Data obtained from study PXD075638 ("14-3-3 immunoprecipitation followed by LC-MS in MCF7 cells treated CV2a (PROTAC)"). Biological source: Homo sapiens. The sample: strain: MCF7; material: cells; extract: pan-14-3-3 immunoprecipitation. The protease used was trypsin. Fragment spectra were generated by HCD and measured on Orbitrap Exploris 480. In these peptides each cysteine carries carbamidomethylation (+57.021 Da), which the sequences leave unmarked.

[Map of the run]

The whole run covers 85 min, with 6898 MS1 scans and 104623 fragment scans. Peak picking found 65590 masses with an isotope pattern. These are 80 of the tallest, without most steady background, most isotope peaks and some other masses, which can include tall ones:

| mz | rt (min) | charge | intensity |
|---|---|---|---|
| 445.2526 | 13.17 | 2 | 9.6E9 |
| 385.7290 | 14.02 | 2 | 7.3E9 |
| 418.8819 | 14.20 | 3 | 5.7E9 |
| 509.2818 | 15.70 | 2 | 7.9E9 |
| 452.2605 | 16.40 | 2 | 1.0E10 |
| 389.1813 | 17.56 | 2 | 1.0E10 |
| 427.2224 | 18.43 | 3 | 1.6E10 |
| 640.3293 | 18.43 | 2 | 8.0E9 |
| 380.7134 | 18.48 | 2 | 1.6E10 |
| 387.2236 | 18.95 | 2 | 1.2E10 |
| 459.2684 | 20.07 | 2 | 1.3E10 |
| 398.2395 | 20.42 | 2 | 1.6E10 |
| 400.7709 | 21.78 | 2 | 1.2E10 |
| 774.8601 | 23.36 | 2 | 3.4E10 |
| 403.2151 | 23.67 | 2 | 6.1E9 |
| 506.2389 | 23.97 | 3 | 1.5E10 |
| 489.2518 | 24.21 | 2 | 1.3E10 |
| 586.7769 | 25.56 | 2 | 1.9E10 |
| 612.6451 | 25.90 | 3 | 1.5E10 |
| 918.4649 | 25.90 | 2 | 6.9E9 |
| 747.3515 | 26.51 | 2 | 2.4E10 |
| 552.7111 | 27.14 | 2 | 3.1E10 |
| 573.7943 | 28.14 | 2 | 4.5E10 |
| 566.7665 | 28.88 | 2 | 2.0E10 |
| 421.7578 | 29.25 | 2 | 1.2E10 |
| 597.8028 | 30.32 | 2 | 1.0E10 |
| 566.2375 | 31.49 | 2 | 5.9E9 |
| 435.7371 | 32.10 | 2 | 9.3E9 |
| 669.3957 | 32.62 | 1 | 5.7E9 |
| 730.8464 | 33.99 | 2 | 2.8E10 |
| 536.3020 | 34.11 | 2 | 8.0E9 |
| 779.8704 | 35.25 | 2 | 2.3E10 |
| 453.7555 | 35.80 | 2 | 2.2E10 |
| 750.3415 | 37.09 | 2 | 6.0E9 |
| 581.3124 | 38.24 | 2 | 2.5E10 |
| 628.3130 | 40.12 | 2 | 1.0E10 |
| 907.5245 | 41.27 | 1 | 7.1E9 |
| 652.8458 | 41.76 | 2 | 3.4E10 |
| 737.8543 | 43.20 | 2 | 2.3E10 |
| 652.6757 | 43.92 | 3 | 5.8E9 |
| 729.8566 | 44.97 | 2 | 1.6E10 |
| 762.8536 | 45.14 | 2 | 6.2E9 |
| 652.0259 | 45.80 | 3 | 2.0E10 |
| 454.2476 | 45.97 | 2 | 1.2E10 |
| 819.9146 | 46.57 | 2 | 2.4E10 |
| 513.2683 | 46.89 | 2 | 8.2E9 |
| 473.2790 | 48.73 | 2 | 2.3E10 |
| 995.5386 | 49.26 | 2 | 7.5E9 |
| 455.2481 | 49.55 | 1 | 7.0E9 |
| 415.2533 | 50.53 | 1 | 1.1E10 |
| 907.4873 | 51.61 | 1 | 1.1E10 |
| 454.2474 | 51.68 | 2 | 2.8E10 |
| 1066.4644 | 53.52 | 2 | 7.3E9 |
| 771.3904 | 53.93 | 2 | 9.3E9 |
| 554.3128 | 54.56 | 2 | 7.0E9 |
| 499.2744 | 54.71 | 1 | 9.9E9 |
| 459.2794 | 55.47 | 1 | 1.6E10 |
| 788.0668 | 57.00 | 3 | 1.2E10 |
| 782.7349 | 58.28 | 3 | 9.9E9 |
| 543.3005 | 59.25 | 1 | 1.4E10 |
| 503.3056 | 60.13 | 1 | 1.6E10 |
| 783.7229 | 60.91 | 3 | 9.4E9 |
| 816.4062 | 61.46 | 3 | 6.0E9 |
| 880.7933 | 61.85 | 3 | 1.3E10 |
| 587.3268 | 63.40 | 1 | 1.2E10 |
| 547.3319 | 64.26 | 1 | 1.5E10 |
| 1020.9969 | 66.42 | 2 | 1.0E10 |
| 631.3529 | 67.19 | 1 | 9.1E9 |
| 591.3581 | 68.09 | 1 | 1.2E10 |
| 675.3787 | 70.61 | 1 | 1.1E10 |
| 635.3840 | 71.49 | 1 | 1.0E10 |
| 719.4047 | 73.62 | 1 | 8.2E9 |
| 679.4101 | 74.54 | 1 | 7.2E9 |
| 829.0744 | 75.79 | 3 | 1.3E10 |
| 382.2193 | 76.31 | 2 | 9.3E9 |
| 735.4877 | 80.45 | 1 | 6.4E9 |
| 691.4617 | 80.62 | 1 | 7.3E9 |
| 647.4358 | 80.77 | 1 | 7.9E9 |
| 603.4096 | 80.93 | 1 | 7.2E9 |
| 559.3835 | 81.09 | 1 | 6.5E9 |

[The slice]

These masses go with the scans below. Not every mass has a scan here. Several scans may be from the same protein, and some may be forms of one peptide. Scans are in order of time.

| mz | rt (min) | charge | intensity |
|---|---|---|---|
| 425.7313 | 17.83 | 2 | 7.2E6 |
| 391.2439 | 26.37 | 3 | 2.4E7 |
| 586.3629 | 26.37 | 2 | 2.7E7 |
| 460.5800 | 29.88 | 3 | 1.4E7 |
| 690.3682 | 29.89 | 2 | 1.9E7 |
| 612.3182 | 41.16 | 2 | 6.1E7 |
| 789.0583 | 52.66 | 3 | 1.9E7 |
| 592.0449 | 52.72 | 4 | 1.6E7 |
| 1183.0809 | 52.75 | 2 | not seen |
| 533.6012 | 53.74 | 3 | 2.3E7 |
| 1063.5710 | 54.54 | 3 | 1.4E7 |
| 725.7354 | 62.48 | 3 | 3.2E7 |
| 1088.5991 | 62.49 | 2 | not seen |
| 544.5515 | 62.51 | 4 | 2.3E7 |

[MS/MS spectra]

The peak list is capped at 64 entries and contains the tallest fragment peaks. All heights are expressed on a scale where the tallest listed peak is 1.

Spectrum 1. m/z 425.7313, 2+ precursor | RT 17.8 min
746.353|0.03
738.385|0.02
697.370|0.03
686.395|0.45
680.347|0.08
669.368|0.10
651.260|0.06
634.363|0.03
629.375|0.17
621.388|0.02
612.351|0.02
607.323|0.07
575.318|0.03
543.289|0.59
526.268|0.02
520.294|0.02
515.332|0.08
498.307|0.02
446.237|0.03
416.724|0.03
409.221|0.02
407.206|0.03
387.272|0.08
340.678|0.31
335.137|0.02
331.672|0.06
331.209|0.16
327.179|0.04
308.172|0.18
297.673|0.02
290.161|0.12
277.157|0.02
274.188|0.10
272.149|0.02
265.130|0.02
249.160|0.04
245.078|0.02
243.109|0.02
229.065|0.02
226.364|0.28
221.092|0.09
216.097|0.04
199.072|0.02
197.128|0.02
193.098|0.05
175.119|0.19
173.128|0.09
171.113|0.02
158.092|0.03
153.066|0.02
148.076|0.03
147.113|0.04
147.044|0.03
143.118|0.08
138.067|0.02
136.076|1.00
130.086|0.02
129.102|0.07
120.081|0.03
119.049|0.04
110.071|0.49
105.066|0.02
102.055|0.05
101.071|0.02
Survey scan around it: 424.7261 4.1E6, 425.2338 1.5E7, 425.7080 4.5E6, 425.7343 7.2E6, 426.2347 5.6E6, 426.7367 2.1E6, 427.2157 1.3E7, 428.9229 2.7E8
Fragment assignments:
y1 +R 175.12
y2 +V 274.19
y3 +G 331.21
y4 +D 446.24
y5 +P 543.29
y5^2+ 272.15
y6 +H 680.35
y6^2+ 340.68
b2 +AV 171.11
b3 +H 308.17
y1-17 158.09
y5-17 526.27
y6-18^2+ 331.67
b3-18 290.16
a2 143.12
precursor-18^2+ 416.72
immonium H 110.07
Likeliest peptide: AVHPDGVR
Confidence in the match: confident
Not ruled out: none in contention
From: Echinoderm microtubule-associated protein-like 3 (EML3, Q32P44)

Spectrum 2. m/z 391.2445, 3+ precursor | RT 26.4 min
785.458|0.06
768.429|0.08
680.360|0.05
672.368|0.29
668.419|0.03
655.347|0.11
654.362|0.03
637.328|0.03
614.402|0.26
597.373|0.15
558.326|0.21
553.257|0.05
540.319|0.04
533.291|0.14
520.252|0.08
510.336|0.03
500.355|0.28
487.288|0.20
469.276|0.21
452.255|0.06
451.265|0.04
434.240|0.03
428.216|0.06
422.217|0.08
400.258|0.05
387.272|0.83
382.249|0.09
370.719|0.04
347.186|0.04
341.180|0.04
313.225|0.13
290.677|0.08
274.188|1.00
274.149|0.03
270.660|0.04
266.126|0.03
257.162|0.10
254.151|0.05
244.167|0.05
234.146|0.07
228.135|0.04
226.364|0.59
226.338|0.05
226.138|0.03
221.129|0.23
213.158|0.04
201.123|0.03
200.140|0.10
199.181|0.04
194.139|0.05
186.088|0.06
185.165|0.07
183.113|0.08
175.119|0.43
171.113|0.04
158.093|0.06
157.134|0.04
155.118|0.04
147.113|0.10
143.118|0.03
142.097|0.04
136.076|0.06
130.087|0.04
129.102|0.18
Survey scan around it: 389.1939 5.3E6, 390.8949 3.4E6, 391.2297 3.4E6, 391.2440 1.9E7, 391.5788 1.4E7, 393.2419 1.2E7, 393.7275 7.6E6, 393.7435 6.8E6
Fragment assignments:
y1 +R 175.12
y2 +V 274.19
y3 +L 387.27
y3^2+ 194.14
y4 +L 500.36
y5 +N 614.40
b2 +KA 200.14
b3 +I 313.23
b4 +S 400.26
b5 +S 487.29
b6 +A 558.33
b7 +N 672.37
b8 +L 785.46
y1-17 158.09
y2-17 257.16
y5-17 597.37
b2-17 183.11
b4-18 382.25
b5-18 469.28
b6-18 540.32
b6-18^2+ 270.66
b7-18 654.36
b7-17 655.35
b8-17 768.43
LV-28 internal 185.17
AN internal 186.09
IS internal 201.12
LV internal 213.16
NL internal 228.14
Likeliest peptide: KAISSANLLVR
Confidence in the match: confident
Not ruled out: none in contention
From: Echinoderm microtubule-associated protein-like 3 (EML3, Q32P44)

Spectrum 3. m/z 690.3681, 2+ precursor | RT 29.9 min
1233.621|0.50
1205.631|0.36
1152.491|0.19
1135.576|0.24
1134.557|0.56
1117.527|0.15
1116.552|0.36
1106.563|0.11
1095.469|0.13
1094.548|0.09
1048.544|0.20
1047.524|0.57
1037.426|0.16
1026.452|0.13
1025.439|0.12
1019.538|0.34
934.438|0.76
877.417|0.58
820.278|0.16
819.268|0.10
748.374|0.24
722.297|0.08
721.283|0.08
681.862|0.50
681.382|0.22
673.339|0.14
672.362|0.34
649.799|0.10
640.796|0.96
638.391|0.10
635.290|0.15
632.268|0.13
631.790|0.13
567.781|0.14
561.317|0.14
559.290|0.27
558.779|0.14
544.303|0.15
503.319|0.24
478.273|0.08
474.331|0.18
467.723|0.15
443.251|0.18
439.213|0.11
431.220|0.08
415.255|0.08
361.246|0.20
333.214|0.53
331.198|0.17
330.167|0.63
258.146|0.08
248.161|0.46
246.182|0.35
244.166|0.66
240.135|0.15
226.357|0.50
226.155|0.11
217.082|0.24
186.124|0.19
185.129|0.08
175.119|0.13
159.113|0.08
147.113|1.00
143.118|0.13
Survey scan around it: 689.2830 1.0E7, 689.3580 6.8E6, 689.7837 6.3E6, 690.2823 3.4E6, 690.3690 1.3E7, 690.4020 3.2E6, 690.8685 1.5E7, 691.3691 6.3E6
Fragment assignments:
y1 +K 147.11
y2 +V 246.18
y3 +S 333.21
y5 +GI 503.32
b5 635.29
b6 +L 748.37
b7 +E 877.42
b7^2+ 439.21
b8 +G 934.44
b8^2+ 467.72
b9 +I 1047.52
b10 +S 1134.56
b10^2+ 567.78
b11 +V 1233.62
b10-18 1116.55
b10-17 1117.53
b10-18^2+ 558.78
a10 1106.56
a11 1205.63
precursor-17^2+ 681.86
GIS-18 internal 240.14
GIS internal 258.15
Likeliest peptide: RSNYNLEGISVK
Confidence in the match: confident
Not ruled out: none in contention
From: Echinoderm microtubule-associated protein-like 3 (EML3, Q32P44)

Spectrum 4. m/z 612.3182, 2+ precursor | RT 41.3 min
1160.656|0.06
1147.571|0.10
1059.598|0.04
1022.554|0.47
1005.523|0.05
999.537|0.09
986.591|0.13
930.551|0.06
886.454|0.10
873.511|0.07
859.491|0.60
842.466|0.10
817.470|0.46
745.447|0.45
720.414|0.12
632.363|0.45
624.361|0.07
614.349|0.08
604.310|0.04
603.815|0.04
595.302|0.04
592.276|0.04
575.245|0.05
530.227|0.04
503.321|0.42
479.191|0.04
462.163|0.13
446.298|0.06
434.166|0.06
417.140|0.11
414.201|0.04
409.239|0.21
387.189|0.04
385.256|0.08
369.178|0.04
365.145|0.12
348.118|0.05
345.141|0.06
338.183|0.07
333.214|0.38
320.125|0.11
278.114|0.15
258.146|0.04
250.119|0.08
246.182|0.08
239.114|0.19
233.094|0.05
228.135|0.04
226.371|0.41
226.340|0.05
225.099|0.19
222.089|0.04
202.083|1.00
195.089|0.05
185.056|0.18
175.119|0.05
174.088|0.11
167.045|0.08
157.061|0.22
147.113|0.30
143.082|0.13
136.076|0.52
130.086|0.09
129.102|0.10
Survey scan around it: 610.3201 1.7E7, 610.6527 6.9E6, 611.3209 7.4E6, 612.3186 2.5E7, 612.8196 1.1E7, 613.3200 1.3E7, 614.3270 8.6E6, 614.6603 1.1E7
Compared with scan 3, this peptide measures about 156.10 Da lighter. Shared peaks include that scan's y1, y2, y3 and y5. Moved by the same mass: that scan's b5 to 479.19 (b4 here), b6 to 592.28 (b5 here).
Fragment assignments:
y1 +K 147.11
y2 +V 246.18
y3 +S 333.21
y4 +I 446.30
y5 +G 503.32
y6 +E 632.36
y7 +L 745.45
y8 +N 859.49
y9 +Y 1022.55
b2 +SN 202.08
b3 +Y 365.15
b4 +N 479.19
b5 +L 592.28
y1-18 129.10
y1-17 130.09
y6-18 614.35
y8-17 842.47
y9-17 1005.52
b2-17 185.06
b3-17 348.12
b4-17 462.16
b5-17 575.25
a2 174.09
NL internal 228.14
NY-28 internal 250.12
GIS internal 258.15
NY internal 278.11
EGIS internal 387.19
NLEG internal 414.20
immonium Y 136.08
Likeliest peptide: SNYNLEGISVK
Confidence in the match: confident
Not ruled out: none in contention
From: Echinoderm microtubule-associated protein-like 3 (EML3, Q32P44)
Likely also present: AASDIAM[+15.9949]TELPPTHPIR [z=3] - b2 143.08, y1 175.12, b4 345.14, y3 385.26, y6 720.41, y7 817.47, y8 930.55, y9 1059.60

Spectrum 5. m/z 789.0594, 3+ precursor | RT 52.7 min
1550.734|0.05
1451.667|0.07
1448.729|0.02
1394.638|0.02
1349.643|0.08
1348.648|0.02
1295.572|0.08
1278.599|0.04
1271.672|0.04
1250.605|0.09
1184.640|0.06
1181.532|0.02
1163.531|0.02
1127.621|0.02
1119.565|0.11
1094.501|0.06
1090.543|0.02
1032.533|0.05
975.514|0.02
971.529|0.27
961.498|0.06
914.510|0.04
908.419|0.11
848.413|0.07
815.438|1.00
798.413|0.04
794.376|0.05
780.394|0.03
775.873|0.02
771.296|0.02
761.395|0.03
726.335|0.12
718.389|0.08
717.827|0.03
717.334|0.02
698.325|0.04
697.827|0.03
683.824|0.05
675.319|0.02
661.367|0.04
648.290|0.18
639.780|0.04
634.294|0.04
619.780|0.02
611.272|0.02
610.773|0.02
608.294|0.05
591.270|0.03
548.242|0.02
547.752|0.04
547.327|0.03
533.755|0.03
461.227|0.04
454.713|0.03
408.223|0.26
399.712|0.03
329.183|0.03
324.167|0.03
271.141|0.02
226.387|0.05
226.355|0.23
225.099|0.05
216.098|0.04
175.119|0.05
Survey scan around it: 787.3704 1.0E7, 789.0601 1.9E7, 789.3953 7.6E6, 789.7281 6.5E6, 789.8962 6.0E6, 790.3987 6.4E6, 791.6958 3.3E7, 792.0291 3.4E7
Fragment assignments:
y1 +R 175.12
y5 547.33
y6 +N 661.37
y7 +G 718.39
y8 +P 815.44
y8^2+ 408.22
y9 +V 914.51
y10 +G 971.53
y12 +GV 1127.62
y13 +G 1184.64
y14 +S 1271.67
b2 +SH 225.10
b3 +V 324.17
b4 +H 461.23
b5 +F 608.29
b6 +W 794.38
b7 +N 908.42
b7^2+ 454.71
b8 +W 1094.50
b8^2+ 547.75
b9 +S 1181.53
b9^2+ 591.27
b10^2+ +G 619.78
b11 +G 1295.57
b11^2+ 648.29
b12 +V 1394.64
b12^2+ 697.83
b13 +G 1451.67
b13^2+ 726.34
b14 +V 1550.73
b14^2+ 775.87
y8-17 798.41
y8-17^2+ 399.71
b9-18 1163.53
b10-18^2+ 610.77
b10-17^2+ 611.27
b11-17^2+ 639.78
b13-18^2+ 717.33
b13-17^2+ 717.83
GGVG internal 271.14
b12^2+ M+1 698.33
Likeliest peptide: SHVHFWNWSGGVGVPGNGTLTR
Confidence in the match: confident
Not ruled out: none in contention
From: Echinoderm microtubule-associated protein-like 3 (EML3, Q32P44)
Likely also present: SGAIMSALSDTEIQR [z=2] - b3 216.10, b4 329.18, y7 848.41, y8 961.50, y9 1032.53, y10 1119.57, y11 1250.61

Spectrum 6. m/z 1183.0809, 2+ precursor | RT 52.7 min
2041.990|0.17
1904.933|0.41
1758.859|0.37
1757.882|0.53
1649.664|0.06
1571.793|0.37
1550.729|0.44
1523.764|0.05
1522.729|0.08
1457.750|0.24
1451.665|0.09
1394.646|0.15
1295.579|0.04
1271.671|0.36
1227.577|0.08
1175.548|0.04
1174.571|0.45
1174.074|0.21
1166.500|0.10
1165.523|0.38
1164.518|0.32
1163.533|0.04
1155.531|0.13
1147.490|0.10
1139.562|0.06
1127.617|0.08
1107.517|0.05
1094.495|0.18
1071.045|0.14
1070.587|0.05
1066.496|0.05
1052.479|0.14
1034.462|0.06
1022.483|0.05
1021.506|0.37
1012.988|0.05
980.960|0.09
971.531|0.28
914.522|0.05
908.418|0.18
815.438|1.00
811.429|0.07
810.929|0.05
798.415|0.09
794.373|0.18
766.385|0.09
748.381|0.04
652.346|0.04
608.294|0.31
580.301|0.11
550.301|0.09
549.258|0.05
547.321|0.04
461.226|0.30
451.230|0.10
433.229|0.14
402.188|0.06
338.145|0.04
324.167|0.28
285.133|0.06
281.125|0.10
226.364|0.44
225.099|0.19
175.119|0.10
Same neutral mass as scan 5, at another charge and at about the same time. Recurring here: scan 5's b13, b14, y1, y5, y8, y10, y12 and y14.
Fragment assignments:
y1 +R 175.12
y5 547.32
y8 +PGN 815.44
y10 +GV 971.53
y11 +V 1070.59
y12 +G 1127.62
y14 +SG 1271.67
y15 +W 1457.75
y16 +N 1571.79
y17 +W 1757.88
y18 +F 1904.93
y19 +H 2041.99
y19^2+ 1021.51
y20^2+ +V 1071.05
y21^2+ +H 1139.56
b2 +SH 225.10
b3 +V 324.17
b4 +H 461.23
b5 +F 608.29
b6 +W 794.37
b7 +N 908.42
b8 +W 1094.50
b11 +SGG 1295.58
b12 +V 1394.65
b13 +G 1451.67
b14 +V 1550.73
y8-17 798.42
y19-17^2+ 1012.99
a4 433.23
a5 580.30
a8 1066.50
a14 1522.73
precursor-18^2+ 1174.07
precursor-17^2+ 1174.57
HF internal 285.13
Likeliest peptide: SHVHFWNWSGGVGVPGNGTLTR
Confidence in the match: confident
Not ruled out: none in contention
From: Echinoderm microtubule-associated protein-like 3 (EML3, Q32P44)

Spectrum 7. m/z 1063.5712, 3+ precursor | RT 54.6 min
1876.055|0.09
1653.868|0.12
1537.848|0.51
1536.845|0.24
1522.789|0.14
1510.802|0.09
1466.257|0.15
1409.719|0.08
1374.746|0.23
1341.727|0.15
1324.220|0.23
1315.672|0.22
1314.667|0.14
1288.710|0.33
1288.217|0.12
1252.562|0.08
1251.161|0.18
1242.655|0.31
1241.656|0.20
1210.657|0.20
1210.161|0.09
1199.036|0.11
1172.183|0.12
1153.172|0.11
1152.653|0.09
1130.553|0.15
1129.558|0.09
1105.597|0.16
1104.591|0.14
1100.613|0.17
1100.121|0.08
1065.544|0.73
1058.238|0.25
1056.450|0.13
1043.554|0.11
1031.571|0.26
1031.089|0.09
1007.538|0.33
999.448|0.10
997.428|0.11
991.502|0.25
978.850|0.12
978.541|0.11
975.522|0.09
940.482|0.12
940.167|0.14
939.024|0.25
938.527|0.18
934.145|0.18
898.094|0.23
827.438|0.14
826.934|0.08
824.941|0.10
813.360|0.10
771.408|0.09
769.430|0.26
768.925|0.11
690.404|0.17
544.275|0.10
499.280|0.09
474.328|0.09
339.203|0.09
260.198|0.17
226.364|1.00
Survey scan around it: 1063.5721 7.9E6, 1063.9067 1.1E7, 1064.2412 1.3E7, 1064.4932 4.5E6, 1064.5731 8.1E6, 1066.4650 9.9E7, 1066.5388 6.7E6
Fragment assignments:
y2 +LK 260.20
y4 +TL 474.33
y6 +SE 690.40
y8 +WD 991.50
y9 +I 1104.59
y10 +H 1241.66
y13 +PVV 1536.85
y13^2+ 768.93
b6 544.28
b9 +AGV 771.41
b12 +DKD 1129.56
b14 +GK 1314.67
b17^2+ +PLQ 826.93
b17^2+ M+1 827.44
y9 M+1 1105.60
Likeliest peptide: VASGQTAGVDKDGKPLQPVVHIWDSETLLK
Confidence in the match: fairly confident
Not ruled out: none in contention
From: Echinoderm microtubule-associated protein-like 3 (EML3, Q32P44)

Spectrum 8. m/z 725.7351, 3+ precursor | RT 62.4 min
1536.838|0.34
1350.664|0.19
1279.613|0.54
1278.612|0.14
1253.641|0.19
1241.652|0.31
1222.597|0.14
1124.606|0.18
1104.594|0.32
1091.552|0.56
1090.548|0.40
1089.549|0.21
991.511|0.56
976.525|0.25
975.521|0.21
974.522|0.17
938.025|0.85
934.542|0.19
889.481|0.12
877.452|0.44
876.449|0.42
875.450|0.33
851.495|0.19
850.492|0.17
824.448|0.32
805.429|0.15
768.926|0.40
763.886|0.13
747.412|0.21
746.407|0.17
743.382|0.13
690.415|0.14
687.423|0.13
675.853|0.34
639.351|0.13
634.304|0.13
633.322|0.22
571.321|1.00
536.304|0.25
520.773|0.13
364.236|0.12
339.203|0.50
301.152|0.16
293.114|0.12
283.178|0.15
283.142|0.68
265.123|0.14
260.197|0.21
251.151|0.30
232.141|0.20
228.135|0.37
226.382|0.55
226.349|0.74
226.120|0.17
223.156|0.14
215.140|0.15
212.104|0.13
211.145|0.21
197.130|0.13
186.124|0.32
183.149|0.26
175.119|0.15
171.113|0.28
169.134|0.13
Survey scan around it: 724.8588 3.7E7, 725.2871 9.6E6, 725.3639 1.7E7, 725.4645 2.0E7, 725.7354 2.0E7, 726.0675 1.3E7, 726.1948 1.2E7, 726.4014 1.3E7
Against scan 7, this peptide measures about 1013.51 Da lighter. The peaks in common include that scan's y2, y6, y8, y9, y10, y13 and y13^2+. Moved by the same mass: that scan's b14 to 301.15 (b3 here).
Fragment assignments:
y2 +LK 260.20
y6 690.42
y7 +D 805.43
y8 +W 991.51
y9 +I 1104.59
y10 +H 1241.65
y13 +PVV 1536.84
y13^2+ 768.93
y16^2+ +PLQ 938.03
b3 +DGK 301.15
b6 +PLQ 639.35
b9 +PVV 934.54
b10^2+ +H 536.30
y14-17^2+ 824.45
b3-18 283.14
GKP internal 283.18
PLQ internal 339.20
Likeliest peptide: DGKPLQPVVHIWDSETLLK
Confidence in the match: confident
Not ruled out: none in contention
From: Echinoderm microtubule-associated protein-like 3 (EML3, Q32P44)
Likely also present: VAGMDVELTVEER [z=2] - b2 171.11, y1 175.12, b3 228.14, y5 633.32, y6 746.41, y7 875.45, y8 974.52, y9 1089.55

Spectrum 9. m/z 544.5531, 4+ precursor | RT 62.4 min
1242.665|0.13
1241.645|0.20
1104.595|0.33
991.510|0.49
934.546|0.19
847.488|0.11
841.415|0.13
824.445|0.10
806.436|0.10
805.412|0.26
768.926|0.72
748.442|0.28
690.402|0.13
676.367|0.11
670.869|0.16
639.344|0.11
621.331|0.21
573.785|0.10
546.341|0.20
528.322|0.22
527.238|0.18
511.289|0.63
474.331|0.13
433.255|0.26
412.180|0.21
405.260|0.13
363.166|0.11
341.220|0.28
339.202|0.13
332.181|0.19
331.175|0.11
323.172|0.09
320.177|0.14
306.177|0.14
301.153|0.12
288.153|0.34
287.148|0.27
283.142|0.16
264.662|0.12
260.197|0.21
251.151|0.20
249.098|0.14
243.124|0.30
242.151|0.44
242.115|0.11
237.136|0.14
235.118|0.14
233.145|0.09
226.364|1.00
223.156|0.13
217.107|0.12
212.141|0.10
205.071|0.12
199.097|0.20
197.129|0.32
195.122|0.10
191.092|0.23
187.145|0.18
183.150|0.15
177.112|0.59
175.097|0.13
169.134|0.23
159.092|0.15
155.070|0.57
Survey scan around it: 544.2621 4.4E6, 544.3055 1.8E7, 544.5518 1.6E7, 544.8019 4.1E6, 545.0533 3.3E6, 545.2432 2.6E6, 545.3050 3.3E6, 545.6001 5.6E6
The same neutral mass as scan 8, in a different charge state and at about the same time. Recurring here: scan 8's b6, b9, y2, y6, y8, y9, y10 and y13^2+.
Fragment assignments:
y2 +LK 260.20
y3^2+ +L 187.15
y4 +T 474.33
y6 +SE 690.40
y8 +WD 991.51
y9 +I 1104.60
y10 +H 1241.65
y10^2+ 621.33
y11^2+ +V 670.87
y13^2+ +PV 768.93
b3 +DGK 301.15
b5 +PL 511.29
b6 +Q 639.34
b6^2+ 320.18
b9 +PVV 934.55
y14-17^2+ 824.45
b3-18 283.14
b4-17^2+ 191.09
PLQ internal 339.20
PVVH internal 433.26
PVVHI internal 546.34
immonium W 159.09
Likeliest peptide: DGKPLQPVVHIWDSETLLK
Confidence in the match: confident
Not ruled out: none in contention
From: Echinoderm microtubule-associated protein-like 3 (EML3, Q32P44)

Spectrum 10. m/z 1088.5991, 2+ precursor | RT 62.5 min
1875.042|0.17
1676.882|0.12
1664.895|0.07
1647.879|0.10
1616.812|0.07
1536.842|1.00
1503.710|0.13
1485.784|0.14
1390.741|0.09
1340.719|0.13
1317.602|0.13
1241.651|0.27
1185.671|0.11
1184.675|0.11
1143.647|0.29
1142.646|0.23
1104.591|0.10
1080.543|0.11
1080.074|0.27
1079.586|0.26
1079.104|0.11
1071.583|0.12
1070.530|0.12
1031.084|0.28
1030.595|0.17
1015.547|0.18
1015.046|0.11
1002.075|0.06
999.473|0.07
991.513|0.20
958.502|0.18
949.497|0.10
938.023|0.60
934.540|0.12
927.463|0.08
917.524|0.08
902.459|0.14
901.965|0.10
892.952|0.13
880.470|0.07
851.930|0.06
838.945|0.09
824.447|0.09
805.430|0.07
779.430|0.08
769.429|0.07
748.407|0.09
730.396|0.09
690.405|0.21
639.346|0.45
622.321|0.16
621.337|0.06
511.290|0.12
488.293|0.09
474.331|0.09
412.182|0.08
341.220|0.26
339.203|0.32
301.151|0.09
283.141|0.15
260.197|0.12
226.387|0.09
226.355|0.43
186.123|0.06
Fragment assignments:
y2 +LK 260.20
y4 +TL 474.33
y6 +SE 690.41
y7 +D 805.43
y8 +W 991.51
y9 +I 1104.59
y10 +H 1241.65
y10^2+ 621.34
y11 +V 1340.72
y13 +PV 1536.84
y14 +Q 1664.90
y16 +PL 1875.04
y16^2+ 938.02
y17^2+ +K 1002.08
y18^2+ +G 1030.60
b3 +DGK 301.15
b5 +PL 511.29
b6 +Q 639.35
b9 +PVV 934.54
b10 +H 1071.58
b11 +I 1184.68
b13 +WD 1485.78
b16^2+ +SET 901.97
b17^2+ +L 958.50
b18^2+ +L 1015.05
y14-17 1647.88
y14-17^2+ 824.45
b3-18 283.14
b6-17 622.32
b9-17 917.52
b16-18^2+ 892.95
b17-18^2+ 949.50
precursor-18^2+ 1079.10
precursor-17^2+ 1079.59
GK internal 186.12
PLQ internal 339.20
b16^2+ M+1 902.46
b18^2+ M+1 1015.55
b11 M+1 1185.67
Likeliest peptide: DGKPLQPVVHIWDSETLLK at M+1
Confidence in the match: confident
Not ruled out: none in contention
From: Echinoderm microtubule-associated protein-like 3 (EML3, Q32P44)

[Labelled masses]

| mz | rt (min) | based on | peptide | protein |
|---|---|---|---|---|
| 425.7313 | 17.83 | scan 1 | AVHPDGVR | EML3 |
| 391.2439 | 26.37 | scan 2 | KAISSANLLVR | EML3 |
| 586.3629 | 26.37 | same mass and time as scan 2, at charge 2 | KAISSANLLVR | EML3 |
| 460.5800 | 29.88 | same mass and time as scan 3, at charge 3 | RSNYNLEGISVK | EML3 |
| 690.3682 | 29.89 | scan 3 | RSNYNLEGISVK | EML3 |
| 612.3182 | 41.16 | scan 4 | SNYNLEGISVK | EML3 |
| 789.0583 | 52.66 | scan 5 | SHVHFWNWSGGVGVPGNGTLTR | EML3 |
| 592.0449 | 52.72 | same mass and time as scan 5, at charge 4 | SHVHFWNWSGGVGVPGNGTLTR | EML3 |
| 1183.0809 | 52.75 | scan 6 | SHVHFWNWSGGVGVPGNGTLTR | EML3 |
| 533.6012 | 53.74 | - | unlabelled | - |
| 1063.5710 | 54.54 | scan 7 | VASGQTAGVDKDGKPLQPVVHIWDSETLLK | EML3 |
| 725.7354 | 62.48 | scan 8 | DGKPLQPVVHIWDSETLLK | EML3 |
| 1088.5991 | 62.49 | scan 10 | DGKPLQPVVHIWDSETLLK at M+1 | EML3 |
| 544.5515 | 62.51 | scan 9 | DGKPLQPVVHIWDSETLLK | EML3 |

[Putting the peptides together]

- Scans 1, 2, 3, 4, 5, 6, 7, 8, 9 and 10: 7 peptides of Echinoderm microtubule-associated protein-like 3 (EML3, Q32P44). These scans cover residues 173-183, 206-217, 312-349 and 427-448 of its 896 residues.